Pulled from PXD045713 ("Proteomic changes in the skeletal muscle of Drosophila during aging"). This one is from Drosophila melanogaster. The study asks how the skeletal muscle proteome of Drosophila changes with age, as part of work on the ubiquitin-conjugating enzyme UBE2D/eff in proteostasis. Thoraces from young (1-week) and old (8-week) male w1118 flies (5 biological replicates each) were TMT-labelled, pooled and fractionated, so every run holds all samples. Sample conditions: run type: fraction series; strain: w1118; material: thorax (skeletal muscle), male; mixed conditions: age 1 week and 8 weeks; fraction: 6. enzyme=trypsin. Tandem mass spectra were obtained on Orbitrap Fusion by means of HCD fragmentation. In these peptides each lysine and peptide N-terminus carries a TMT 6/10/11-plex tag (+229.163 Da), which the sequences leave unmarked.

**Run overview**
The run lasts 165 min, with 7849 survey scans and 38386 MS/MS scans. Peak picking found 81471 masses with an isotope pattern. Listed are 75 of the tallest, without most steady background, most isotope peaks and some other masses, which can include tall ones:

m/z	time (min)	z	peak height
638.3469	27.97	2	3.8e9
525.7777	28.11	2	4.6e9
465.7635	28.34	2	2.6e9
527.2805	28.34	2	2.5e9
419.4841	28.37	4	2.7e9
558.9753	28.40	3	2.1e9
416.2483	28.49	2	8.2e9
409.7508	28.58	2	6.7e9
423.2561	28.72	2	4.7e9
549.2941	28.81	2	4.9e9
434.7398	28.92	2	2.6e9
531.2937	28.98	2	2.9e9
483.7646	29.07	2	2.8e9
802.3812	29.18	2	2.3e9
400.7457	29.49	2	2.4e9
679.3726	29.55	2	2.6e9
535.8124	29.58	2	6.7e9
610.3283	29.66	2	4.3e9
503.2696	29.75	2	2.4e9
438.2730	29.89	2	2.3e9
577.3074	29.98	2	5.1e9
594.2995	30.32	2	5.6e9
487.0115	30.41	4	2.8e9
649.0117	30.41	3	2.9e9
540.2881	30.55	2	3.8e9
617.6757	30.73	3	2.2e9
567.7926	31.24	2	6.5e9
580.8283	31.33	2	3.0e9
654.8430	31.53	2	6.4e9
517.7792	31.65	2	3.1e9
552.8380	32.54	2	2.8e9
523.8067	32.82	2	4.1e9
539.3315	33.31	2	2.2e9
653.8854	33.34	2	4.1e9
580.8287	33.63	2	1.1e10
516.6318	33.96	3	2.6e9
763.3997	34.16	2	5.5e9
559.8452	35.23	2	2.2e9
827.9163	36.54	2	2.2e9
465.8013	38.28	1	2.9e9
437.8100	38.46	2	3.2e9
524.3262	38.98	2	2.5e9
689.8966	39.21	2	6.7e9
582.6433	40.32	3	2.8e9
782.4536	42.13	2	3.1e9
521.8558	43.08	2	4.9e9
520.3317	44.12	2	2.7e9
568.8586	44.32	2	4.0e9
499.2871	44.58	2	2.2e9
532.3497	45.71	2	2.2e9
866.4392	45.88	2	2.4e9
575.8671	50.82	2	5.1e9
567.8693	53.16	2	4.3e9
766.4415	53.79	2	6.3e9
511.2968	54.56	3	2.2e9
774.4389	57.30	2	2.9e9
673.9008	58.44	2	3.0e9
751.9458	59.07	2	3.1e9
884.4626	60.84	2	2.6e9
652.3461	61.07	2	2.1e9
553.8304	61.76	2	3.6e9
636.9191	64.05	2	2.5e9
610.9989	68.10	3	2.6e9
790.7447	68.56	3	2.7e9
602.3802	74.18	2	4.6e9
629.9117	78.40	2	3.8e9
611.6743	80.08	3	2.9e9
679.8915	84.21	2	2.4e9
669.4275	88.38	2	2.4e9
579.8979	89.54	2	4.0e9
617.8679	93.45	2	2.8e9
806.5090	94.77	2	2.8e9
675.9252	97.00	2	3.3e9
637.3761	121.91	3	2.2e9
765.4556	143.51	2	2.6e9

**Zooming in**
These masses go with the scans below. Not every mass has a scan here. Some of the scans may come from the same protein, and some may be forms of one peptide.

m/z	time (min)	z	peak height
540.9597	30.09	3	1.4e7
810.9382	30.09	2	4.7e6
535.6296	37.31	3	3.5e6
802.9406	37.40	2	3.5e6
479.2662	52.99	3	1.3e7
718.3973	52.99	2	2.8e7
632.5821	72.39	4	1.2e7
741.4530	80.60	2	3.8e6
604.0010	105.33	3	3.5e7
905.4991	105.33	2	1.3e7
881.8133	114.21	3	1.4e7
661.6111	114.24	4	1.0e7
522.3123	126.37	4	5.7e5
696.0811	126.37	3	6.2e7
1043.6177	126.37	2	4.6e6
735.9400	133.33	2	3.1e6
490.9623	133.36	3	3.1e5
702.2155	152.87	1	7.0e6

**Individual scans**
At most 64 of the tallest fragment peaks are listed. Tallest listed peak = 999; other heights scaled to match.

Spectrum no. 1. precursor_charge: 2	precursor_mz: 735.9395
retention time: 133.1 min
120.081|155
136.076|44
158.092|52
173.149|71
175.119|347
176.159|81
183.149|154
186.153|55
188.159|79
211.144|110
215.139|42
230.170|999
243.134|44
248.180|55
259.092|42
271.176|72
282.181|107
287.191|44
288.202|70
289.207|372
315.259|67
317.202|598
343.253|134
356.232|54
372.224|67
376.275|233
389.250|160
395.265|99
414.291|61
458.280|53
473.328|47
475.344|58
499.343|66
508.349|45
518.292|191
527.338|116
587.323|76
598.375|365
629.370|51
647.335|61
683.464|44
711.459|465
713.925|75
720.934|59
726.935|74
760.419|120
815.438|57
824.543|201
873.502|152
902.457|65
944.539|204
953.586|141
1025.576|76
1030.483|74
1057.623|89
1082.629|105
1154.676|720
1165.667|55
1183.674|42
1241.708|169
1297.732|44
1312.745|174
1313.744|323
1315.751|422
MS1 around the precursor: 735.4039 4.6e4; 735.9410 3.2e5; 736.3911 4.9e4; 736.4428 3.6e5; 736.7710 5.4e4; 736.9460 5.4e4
Call: SPLALIEETLR, very strong
Peaks accounted for:
  158.092 y1-NH3
  175.119 y1
  183.149 internal PL-CO
  211.144 internal PL
  215.139 internal TL
  230.170 whole tag
  243.134 internal IE
  259.092 internal EE
  271.176 y2-NH3
  282.181 internal PLA
  288.202 y2
  289.207 a1
  317.202 b1
  372.224 y3-NH3
  389.250 y3
  395.265 internal PLAL
  499.343 a3
  508.349 internal PLALI
  518.292 y4
  527.338 b3
  598.375 b4
  647.335 y5
  683.464 a5
  711.459 b5
  726.935 parent-H2O(2+)
  760.419 y6
  824.543 b6
  873.502 y7
  944.539 y8
  953.586 b7
  1057.623 y9
  1082.629 b8
  1154.676 y10
  1165.667 b9-H2O
  1183.674 b9

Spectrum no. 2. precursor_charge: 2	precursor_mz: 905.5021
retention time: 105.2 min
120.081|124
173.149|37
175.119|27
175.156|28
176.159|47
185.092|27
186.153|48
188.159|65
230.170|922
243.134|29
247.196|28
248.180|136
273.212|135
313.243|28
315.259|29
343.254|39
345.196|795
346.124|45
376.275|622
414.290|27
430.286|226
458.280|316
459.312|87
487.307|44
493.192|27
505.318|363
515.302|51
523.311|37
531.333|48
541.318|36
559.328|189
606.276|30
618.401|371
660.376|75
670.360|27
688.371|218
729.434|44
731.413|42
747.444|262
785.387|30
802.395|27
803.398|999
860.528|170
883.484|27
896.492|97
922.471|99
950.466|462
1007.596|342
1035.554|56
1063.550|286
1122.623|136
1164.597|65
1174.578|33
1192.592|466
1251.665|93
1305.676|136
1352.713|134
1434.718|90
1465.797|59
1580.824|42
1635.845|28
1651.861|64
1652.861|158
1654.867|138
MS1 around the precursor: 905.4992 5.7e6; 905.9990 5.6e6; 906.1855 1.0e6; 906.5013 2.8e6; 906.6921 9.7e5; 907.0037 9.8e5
Call: DITEDFLEIEK, very strong
Peaks accounted for:
  120.081 imm F
  230.170 whole tag
  243.134 internal LE
  345.196 b1
  346.124 internal TED
  376.275 y1
  430.286 a2
  458.280 b2
  487.307 y2-H2O
  493.192 internal TEDF
  505.318 y2
  531.333 a3
  541.318 b3-H2O
  559.328 b3
  618.401 y3
  660.376 a4
  670.360 b4-H2O
  688.371 b4
  729.434 y4-H2O
  747.444 y4
  785.387 b5-H2O
  803.398 b5
  860.528 y5
  896.492 parent-H2O(2+)
  922.471 a6
  950.466 b6
  1007.596 y6
  1035.554 a7
  1063.550 b7
  1122.623 y7
  1164.597 a8
  1174.578 b8-H2O
  1192.592 b8
  1251.665 y8
  1305.676 b9
  1352.713 y9
  1434.718 b10
  1465.797 y10

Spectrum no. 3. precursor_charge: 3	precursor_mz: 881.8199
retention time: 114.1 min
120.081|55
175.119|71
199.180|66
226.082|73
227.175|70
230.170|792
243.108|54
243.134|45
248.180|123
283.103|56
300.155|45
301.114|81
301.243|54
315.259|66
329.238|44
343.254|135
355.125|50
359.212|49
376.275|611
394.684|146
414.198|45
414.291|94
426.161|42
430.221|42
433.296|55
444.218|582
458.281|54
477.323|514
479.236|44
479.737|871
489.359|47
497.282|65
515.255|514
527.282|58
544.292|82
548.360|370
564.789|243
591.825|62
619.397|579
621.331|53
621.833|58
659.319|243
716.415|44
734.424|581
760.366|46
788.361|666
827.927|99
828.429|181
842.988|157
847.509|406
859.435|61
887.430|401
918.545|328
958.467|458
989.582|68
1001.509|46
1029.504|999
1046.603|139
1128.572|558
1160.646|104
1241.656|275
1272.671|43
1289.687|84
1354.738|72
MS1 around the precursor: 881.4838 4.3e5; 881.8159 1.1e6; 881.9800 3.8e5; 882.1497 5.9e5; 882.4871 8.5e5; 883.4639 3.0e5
Call: EGQDEVAAVLIENGAALDAATK, strong
Peaks accounted for:
  199.180 internal LI-CO
  227.175 internal LI
  230.170 whole tag
  243.108 internal NGA
  243.134 internal IE
  300.155 internal EVA
  301.114 internal GQD
  359.212 b1
  376.275 y1
  414.198 internal IENG
  477.323 y2
  544.292 b3
  548.360 y3
  619.397 y4
  659.319 b4
  716.415 y5-H2O
  734.424 y5
  760.366 a5
  788.361 b5
  847.509 y6
  859.435 a6
  887.430 b6
  918.545 y7
  958.467 b7
  989.582 y8
  1001.509 a8
  1029.504 b8
  1046.603 y9
  1128.572 b9
  1160.646 y10
  1241.656 b10
  1272.671 y11-NH3
  1289.687 y11
  1354.738 b11

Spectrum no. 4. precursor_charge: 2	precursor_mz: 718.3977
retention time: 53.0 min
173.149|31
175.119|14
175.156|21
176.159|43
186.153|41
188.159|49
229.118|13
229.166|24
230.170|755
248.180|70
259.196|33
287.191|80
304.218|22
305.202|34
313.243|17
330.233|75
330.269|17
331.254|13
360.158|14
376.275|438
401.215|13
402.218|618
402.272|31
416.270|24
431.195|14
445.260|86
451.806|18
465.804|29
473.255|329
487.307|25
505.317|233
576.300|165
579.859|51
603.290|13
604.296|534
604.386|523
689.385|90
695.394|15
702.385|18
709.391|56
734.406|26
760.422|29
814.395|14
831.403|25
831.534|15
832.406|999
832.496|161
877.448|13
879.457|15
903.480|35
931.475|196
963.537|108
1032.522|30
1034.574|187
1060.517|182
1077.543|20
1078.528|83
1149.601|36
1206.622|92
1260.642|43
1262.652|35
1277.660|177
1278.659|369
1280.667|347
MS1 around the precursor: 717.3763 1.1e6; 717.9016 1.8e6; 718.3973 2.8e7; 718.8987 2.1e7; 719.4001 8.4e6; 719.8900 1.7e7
Call: GDAMIDVEK, very strong
Peaks accounted for:
  229.118 internal ID
  230.170 whole tag
  259.196 a1
  287.191 b1
  360.158 internal MID
  376.275 y1
  402.218 b2
  431.195 internal DAMI
  445.260 a3
  473.255 b3
  487.307 y2-H2O
  505.317 y2
  576.300 a4
  604.296 b4
  604.386 y3
  702.385 y4-NH3
  709.391 parent-H2O(2+)
  814.395 b6-H2O
  832.406 b6
  832.496 y5
  903.480 a7
  931.475 b7
  963.537 y6
  1032.522 a8
  1034.574 y7
  1060.517 b8
  1149.601 y8

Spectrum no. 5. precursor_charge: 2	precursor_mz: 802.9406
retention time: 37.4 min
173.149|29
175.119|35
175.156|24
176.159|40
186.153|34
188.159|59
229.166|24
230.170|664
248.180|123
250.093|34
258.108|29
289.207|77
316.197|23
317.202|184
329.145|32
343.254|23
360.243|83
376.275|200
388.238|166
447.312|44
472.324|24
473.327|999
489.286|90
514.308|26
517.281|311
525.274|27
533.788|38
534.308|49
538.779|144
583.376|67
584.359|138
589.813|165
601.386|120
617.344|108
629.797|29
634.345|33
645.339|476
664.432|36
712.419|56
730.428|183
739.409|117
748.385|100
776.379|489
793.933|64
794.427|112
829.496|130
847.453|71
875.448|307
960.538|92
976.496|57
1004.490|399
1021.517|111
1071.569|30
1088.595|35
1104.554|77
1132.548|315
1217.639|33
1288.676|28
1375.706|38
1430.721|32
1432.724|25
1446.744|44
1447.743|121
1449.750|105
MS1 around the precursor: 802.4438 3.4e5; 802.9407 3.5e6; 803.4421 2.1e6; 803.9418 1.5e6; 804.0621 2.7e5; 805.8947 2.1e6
Call: SAEQMVEQPK, very strong
Peaks accounted for:
  230.170 whole tag
  258.108 internal EQ
  289.207 a1
  317.202 b1
  329.145 internal AEQ
  360.243 a2
  376.275 y1
  388.238 b2
  473.327 y2
  489.286 a3
  517.281 b3
  583.376 y3-H2O
  584.359 y3-NH3
  601.386 y3
  617.344 a4
  645.339 b4
  712.419 y4-H2O
  730.428 y4
  748.385 a5
  776.379 b5
  793.933 parent-H2O(2+)
  794.427 parent-NH3(2+)
  829.496 y5
  847.453 a6
  875.448 b6
  960.538 y6
  976.496 a7
  1004.490 b7
  1071.569 y7-NH3
  1088.595 y7
  1104.554 a8
  1132.548 b8
  1217.639 y8
  1288.676 y9

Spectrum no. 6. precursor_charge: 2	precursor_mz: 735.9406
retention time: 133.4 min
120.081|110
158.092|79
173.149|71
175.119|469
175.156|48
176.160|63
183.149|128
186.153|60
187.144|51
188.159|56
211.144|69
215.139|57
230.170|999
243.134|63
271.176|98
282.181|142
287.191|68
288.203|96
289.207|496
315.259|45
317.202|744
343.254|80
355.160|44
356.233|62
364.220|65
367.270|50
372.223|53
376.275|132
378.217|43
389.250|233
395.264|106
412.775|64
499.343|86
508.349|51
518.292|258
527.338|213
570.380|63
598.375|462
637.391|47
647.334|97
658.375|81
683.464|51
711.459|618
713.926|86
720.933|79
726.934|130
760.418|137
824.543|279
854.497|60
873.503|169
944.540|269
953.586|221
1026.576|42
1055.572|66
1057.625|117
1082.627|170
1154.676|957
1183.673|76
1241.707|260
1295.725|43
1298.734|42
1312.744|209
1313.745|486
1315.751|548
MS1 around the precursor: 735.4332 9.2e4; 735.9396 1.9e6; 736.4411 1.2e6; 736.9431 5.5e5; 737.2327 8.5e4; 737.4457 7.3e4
Same precursor as scan 1 and at about the same time. The peaks in common include scan 1's y3, y4, y5, y6, y7, y8, y9 and y10.
Call: SPLALIEETLR, very strong
Peaks accounted for:
  158.092 y1-NH3
  175.119 y1
  183.149 internal PL-CO
  187.144 internal TL-CO
  211.144 internal PL
  215.139 internal TL
  230.170 whole tag
  243.134 internal IE
  271.176 y2-NH3
  282.181 internal PLA
  288.203 y2
  289.207 a1
  317.202 b1
  372.223 y3-NH3
  389.250 y3
  395.264 internal PLAL
  499.343 a3
  508.349 internal PLALI
  518.292 y4
  527.338 b3
  570.380 a4
  598.375 b4
  637.391 internal PLALIE
  647.334 y5
  683.464 a5
  711.459 b5
  726.934 parent-H2O(2+)
  760.418 y6
  824.543 b6
  873.503 y7
  944.540 y8
  953.586 b7
  1057.625 y9
  1082.627 b8
  1154.676 y10
  1183.673 b9

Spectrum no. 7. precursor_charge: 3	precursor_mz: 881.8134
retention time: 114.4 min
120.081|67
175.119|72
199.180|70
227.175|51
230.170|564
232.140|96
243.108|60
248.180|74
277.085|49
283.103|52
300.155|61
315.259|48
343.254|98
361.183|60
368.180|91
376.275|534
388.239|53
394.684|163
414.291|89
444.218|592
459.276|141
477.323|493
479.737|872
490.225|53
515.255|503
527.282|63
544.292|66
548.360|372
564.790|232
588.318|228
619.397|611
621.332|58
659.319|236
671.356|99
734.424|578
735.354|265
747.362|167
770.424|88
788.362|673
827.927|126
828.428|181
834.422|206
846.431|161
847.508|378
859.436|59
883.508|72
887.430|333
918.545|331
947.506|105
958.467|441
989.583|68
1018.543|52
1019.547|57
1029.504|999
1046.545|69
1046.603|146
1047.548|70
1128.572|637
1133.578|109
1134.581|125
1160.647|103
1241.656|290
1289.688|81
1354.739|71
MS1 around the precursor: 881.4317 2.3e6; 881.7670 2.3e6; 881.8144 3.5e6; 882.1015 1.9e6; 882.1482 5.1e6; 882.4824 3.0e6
Same precursor as scan 3 and at about the same time. Recurring here: scan 3's y4, y5, y6, y7, y8, y9, y10 and y11.
Call: EGQDEVAAVLIENGAALDAATK, very strong
Peaks accounted for:
  199.180 internal LI-CO
  227.175 internal LI
  230.170 whole tag
  243.108 internal NGA
  300.155 internal EVA
  376.275 y1
  388.239 a2
  477.323 y2
  544.292 b3
  548.360 y3
  619.397 y4
  659.319 b4
  734.424 y5
  788.362 b5
  847.508 y6
  859.436 a6
  887.430 b6
  918.545 y7
  958.467 b7
  989.583 y8
  1029.504 b8
  1046.603 y9
  1128.572 b9
  1160.647 y10
  1241.656 b10
  1289.688 y11
  1354.739 b11

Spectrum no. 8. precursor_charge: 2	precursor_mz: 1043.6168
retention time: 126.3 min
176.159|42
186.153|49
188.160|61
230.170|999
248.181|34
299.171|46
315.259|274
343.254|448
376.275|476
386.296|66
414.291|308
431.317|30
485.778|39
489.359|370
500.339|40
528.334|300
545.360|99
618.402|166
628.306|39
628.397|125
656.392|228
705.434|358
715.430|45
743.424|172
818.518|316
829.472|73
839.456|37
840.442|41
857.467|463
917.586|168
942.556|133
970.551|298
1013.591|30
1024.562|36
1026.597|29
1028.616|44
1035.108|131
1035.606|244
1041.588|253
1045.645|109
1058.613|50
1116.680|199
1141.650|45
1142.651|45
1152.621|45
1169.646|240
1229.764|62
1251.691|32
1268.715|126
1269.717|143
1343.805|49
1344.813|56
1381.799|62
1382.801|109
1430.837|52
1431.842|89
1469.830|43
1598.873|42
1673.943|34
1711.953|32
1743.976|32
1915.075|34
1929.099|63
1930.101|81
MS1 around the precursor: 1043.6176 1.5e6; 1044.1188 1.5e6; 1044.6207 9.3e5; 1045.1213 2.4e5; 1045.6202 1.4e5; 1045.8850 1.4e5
Call: LANQSNIAQVLSELK, very strong
Peaks accounted for:
  230.170 whole tag
  299.171 internal NIA
  315.259 a1
  343.254 b1
  376.275 y1
  386.296 a2
  414.291 b2
  489.359 y2
  500.339 a3
  528.334 b3
  618.402 y3
  628.397 a4
  656.392 b4
  705.434 y4
  715.430 a5
  743.424 b5
  818.518 y5
  829.472 a6
  839.456 b6-H2O
  840.442 b6-NH3
  857.467 b6
  917.586 y6
  942.556 a7
  970.551 b7
  1013.591 a8
  1024.562 b8-NH3
  1028.616 y7-NH3
  1035.108 parent-NH3(2+)
  1035.606 parent-NH3(2+) isotope
  1041.588 b8
  1045.645 y7
  1116.680 y8
  1141.650 a9
  1142.651 a9 isotope
  1152.621 b9-NH3
  1169.646 b9
  1229.764 y9
  1251.691 b10-NH3
  1268.715 b10
  1269.717 b10 isotope
  1343.805 y10
  1344.813 y10 isotope
  1381.799 b11
  1430.837 y11
  1431.842 y11 isotope
  1743.976 y14

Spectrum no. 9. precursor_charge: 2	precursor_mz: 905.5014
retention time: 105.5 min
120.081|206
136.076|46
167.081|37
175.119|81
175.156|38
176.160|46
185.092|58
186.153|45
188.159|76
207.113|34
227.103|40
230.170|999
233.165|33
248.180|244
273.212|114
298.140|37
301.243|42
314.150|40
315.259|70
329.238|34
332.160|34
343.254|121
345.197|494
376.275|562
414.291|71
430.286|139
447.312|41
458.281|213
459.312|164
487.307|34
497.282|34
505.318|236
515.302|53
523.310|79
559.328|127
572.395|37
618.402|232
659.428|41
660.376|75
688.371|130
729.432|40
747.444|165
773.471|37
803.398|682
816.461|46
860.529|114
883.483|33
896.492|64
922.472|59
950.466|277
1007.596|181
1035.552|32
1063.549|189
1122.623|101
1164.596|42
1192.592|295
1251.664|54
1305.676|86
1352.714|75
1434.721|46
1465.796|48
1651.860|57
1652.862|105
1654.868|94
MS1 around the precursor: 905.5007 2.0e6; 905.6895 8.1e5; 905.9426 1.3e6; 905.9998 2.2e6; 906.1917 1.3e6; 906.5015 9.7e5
The same precursor as scan 2 and at about the same time. The peaks in common include scan 2's y3, y4, y5, y6, y7, y8, y9 and y10.
Call: DITEDFLEIEK, very strong
Peaks accounted for:
  120.081 imm F
  230.170 whole tag
  345.197 b1
  376.275 y1
  430.286 a2
  458.281 b2
  487.307 y2-H2O
  505.318 y2
  559.328 b3
  618.402 y3
  660.376 a4
  688.371 b4
  729.432 y4-H2O
  747.444 y4
  803.398 b5
  860.529 y5
  896.492 parent-H2O(2+)
  922.472 a6
  950.466 b6
  1007.596 y6
  1035.552 a7
  1063.549 b7
  1122.623 y7
  1164.596 a8
  1192.592 b8
  1251.664 y8
  1305.676 b9
  1352.714 y9
  1434.721 b10
  1465.796 y10

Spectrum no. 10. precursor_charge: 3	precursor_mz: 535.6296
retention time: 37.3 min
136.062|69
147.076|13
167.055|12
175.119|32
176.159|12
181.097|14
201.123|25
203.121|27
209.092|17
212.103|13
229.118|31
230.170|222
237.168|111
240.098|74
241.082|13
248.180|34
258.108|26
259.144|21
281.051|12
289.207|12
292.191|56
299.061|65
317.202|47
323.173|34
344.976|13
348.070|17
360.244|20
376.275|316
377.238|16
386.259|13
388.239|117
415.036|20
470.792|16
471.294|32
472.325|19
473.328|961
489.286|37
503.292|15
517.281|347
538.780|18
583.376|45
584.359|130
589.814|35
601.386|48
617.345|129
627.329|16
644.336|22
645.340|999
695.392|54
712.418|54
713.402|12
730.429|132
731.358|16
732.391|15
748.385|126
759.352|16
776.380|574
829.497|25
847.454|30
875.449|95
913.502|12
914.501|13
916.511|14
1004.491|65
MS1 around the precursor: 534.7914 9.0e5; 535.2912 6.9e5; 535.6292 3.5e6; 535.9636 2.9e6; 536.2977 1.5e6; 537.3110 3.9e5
Same neutral mass as scan 5, in a different charge state and at about the same time. Shared peaks include scan 5's b5, b6, b7, y1, y2, y3, y4 and y5.
Call: SAEQMVEQPK, very strong
Peaks accounted for:
  201.123 internal VE-CO
  229.118 internal VE
  230.170 whole tag
  237.168 y2(2+)
  240.098 internal EQ-H2O
  258.108 internal EQ
  289.207 a1
  317.202 b1
  360.244 a2
  376.275 y1
  388.239 b2
  473.328 y2
  489.286 a3
  517.281 b3
  583.376 y3-H2O
  584.359 y3-NH3
  601.386 y3
  617.345 a4
  627.329 b4-H2O
  645.340 b4
  712.418 y4-H2O
  713.402 y4-NH3
  730.429 y4
  748.385 a5
  759.352 b5-NH3
  776.380 b5
  829.497 y5
  847.454 a6
  875.449 b6
  1004.491 b7

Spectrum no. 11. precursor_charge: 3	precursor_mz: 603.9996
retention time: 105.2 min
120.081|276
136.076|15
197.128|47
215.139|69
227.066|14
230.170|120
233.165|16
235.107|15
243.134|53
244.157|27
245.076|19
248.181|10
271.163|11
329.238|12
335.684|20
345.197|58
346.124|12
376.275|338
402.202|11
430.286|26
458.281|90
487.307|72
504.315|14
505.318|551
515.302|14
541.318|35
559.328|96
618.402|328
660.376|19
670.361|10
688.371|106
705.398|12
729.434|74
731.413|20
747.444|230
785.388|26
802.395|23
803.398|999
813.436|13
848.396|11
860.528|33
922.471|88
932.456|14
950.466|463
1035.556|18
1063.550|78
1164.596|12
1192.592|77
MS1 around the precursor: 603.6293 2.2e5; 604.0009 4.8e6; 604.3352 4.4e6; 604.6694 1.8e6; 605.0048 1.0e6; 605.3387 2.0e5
The same neutral mass as scan 9, in a different charge state and at about the same time. Shared peaks include that scan's b6, b7, b8, y1, y2, y3, y4 and y5.
Call: DITEDFLEIEK, very strong
Peaks accounted for:
  120.081 imm F
  197.128 internal IT-H2O
  215.139 internal IT
  227.066 internal ED-H2O
  230.170 whole tag
  243.134 internal LE
  244.157 y2-H2O(2+)
  245.076 internal ED
  345.197 b1
  346.124 internal TED
  376.275 y1
  430.286 a2
  458.281 b2
  487.307 y2-H2O
  505.318 y2
  541.318 b3-H2O
  559.328 b3
  618.402 y3
  660.376 a4
  670.361 b4-H2O
  688.371 b4
  729.434 y4-H2O
  747.444 y4
  785.388 b5-H2O
  803.398 b5
  860.528 y5
  922.471 a6
  932.456 b6-H2O
  950.466 b6
  1035.556 a7
  1063.550 b7
  1164.596 a8
  1192.592 b8

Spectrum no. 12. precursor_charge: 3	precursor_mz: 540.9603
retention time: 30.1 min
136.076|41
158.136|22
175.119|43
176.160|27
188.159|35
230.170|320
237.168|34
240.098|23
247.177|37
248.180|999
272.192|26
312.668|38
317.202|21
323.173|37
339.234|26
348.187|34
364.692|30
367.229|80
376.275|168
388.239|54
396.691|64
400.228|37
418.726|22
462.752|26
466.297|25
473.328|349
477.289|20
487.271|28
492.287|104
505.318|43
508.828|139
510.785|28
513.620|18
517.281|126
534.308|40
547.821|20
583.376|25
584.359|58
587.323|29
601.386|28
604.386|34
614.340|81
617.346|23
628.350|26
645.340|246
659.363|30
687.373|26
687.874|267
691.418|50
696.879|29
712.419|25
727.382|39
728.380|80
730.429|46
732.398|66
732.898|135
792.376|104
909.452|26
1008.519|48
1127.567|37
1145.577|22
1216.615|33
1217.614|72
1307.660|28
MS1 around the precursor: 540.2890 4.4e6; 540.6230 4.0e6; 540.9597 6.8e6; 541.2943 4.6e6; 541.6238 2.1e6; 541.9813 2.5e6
Relative to scan 10, this peptide measures about 15.99 Da heavier. Recurring here: scan 10's b2, b3, b4, y1, y2, y2(2+), y3 and y4. Shifted by that mass: that scan's b5 to 792.376.
Call: SAEQM[Oxidation]VEQPK, very strong
Peaks accounted for:
  230.170 whole tag
  237.168 y2(2+)
  317.202 b1
  376.275 y1
  388.239 b2
  473.328 y2
  517.281 b3
  583.376 y3-H2O
  584.359 y3-NH3
  601.386 y3
  617.346 a4
  645.340 b4
  712.419 y4-H2O
  728.380 b5-CH4SO
  730.429 y4
  792.376 b5
  1216.615 y8-NH3

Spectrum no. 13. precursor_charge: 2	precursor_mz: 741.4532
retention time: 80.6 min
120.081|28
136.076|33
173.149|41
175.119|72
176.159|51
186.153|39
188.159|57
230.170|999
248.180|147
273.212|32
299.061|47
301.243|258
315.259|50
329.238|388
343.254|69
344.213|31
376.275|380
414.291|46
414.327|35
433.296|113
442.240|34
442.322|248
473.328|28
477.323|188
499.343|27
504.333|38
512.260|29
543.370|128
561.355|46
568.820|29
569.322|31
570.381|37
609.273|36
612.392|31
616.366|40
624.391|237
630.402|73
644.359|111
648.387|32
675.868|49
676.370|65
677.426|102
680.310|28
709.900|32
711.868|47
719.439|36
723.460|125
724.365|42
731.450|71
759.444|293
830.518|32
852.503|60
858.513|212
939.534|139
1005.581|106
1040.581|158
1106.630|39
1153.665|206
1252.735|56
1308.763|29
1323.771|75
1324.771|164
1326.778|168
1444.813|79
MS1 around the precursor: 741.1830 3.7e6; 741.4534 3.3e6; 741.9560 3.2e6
Call: VLTSEVFTK, very strong
Peaks accounted for:
  120.081 imm F
  230.170 whole tag
  301.243 a1
  329.238 b1
  376.275 y1
  414.327 a2
  442.322 b2
  477.323 y2
  543.370 b3
  568.820 y8-NH3(2+)
  569.322 y8-NH3(2+) isotope
  612.392 b4-H2O
  624.391 y3
  630.402 b4
  723.460 y4
  731.450 a5
  759.444 b5
  830.518 a6
  852.503 y5
  858.513 b6
  939.534 y6
  1005.581 b7
  1040.581 y7
  1106.630 b8
  1153.665 y8

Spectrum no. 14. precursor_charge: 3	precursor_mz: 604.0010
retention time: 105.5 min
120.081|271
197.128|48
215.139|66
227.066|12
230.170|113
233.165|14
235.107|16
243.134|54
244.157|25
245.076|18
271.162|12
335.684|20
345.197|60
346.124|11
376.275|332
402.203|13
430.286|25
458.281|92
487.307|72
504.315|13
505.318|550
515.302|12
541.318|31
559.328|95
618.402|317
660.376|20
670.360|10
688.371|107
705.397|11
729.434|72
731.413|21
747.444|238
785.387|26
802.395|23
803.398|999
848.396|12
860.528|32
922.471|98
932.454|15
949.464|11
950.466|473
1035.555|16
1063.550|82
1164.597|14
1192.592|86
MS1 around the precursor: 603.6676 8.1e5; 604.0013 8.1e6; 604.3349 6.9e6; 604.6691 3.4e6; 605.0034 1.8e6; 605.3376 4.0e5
The same precursor as scan 11 and at about the same time. Recurring here: that scan's b6, b7, b8, y1, y2, y3, y4 and y5.
Call: DITEDFLEIEK, very strong
Peaks accounted for:
  120.081 imm F
  197.128 internal IT-H2O
  215.139 internal IT
  227.066 internal ED-H2O
  230.170 whole tag
  243.134 internal LE
  244.157 y2-H2O(2+)
  245.076 internal ED
  345.197 b1
  346.124 internal TED
  376.275 y1
  430.286 a2
  458.281 b2
  487.307 y2-H2O
  505.318 y2
  541.318 b3-H2O
  559.328 b3
  618.402 y3
  660.376 a4
  670.360 b4-H2O
  688.371 b4
  729.434 y4-H2O
  747.444 y4
  785.387 b5-H2O
  803.398 b5
  860.528 y5
  922.471 a6
  932.454 b6-H2O
  950.466 b6
  1035.555 a7
  1063.550 b7
  1164.597 a8
  1192.592 b8

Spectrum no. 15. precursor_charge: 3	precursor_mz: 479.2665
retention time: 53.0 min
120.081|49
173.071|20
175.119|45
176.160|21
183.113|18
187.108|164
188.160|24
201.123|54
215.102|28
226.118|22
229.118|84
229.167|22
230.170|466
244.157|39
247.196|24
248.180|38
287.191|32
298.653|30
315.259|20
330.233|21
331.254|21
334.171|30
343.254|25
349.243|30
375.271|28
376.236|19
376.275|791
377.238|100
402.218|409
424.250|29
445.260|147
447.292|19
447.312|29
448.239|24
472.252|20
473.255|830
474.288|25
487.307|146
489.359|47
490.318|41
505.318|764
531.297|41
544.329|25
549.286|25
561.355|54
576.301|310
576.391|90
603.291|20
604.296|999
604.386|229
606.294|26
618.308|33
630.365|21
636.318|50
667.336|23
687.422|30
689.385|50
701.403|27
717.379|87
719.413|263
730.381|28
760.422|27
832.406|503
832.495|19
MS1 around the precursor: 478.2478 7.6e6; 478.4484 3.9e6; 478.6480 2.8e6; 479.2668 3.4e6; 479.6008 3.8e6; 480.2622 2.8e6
Same neutral mass as scan 4, at another charge and at about the same time. Shared peaks include that scan's b2, b3, b4, b6, y1, y2, y3 and y5.
Call: GDAMIDVEK, very strong
Peaks accounted for:
  187.108 internal DV-CO
  201.123 internal ID-CO
  215.102 internal DV
  229.118 internal ID
  230.170 whole tag
  244.157 y2-H2O(2+)
  287.191 b1
  376.275 y1
  402.218 b2
  445.260 a3
  473.255 b3
  487.307 y2-H2O
  505.318 y2
  576.301 a4
  604.296 b4
  604.386 y3
  689.385 a5
  701.403 y4-H2O
  717.379 b5
  719.413 y4
  832.406 b6
  832.495 y5

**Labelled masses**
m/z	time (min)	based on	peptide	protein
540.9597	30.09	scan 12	SAEQM[Oxidation]VEQPK	Ank2
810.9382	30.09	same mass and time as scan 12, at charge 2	SAEQM[Oxidation]VEQPK	Ank2
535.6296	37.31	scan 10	SAEQMVEQPK	Ank2
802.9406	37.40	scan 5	SAEQMVEQPK	Ank2
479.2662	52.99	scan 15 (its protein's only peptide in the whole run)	GDAMIDVEK	Uncharacterized protein, isoform A (Q8IPV3) (rests on one peptide)
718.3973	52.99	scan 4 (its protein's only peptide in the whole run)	GDAMIDVEK	Uncharacterized protein, isoform A (Q8IPV3) (rests on one peptide)
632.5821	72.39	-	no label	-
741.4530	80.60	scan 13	VLTSEVFTK	Ank2
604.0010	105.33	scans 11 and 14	DITEDFLEIEK	Ank2
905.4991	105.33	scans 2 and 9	DITEDFLEIEK	Ank2
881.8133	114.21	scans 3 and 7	EGQDEVAAVLIENGAALDAATK	Ank2
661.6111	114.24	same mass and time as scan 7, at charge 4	EGQDEVAAVLIENGAALDAATK	Ank2
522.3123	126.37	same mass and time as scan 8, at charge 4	LANQSNIAQVLSELK	AP-1-2beta
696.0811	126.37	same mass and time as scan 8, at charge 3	LANQSNIAQVLSELK	AP-1-2beta
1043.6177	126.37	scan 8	LANQSNIAQVLSELK	AP-1-2beta
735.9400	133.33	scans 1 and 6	SPLALIEETLR	Ank2
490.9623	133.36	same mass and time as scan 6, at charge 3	SPLALIEETLR	Ank2
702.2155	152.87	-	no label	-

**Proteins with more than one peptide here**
- Scans 1, 2, 3, 5, 6, 7, 9, 10, 11, 12, 13 and 14: 5 peptides of Ankyrin 2, isoform U (Ank2, M9MRX4). These scans cover residues 512-533, 1711-1721, 2193-2202, 11474-11482 and 11568-11578 of its 13559 residues.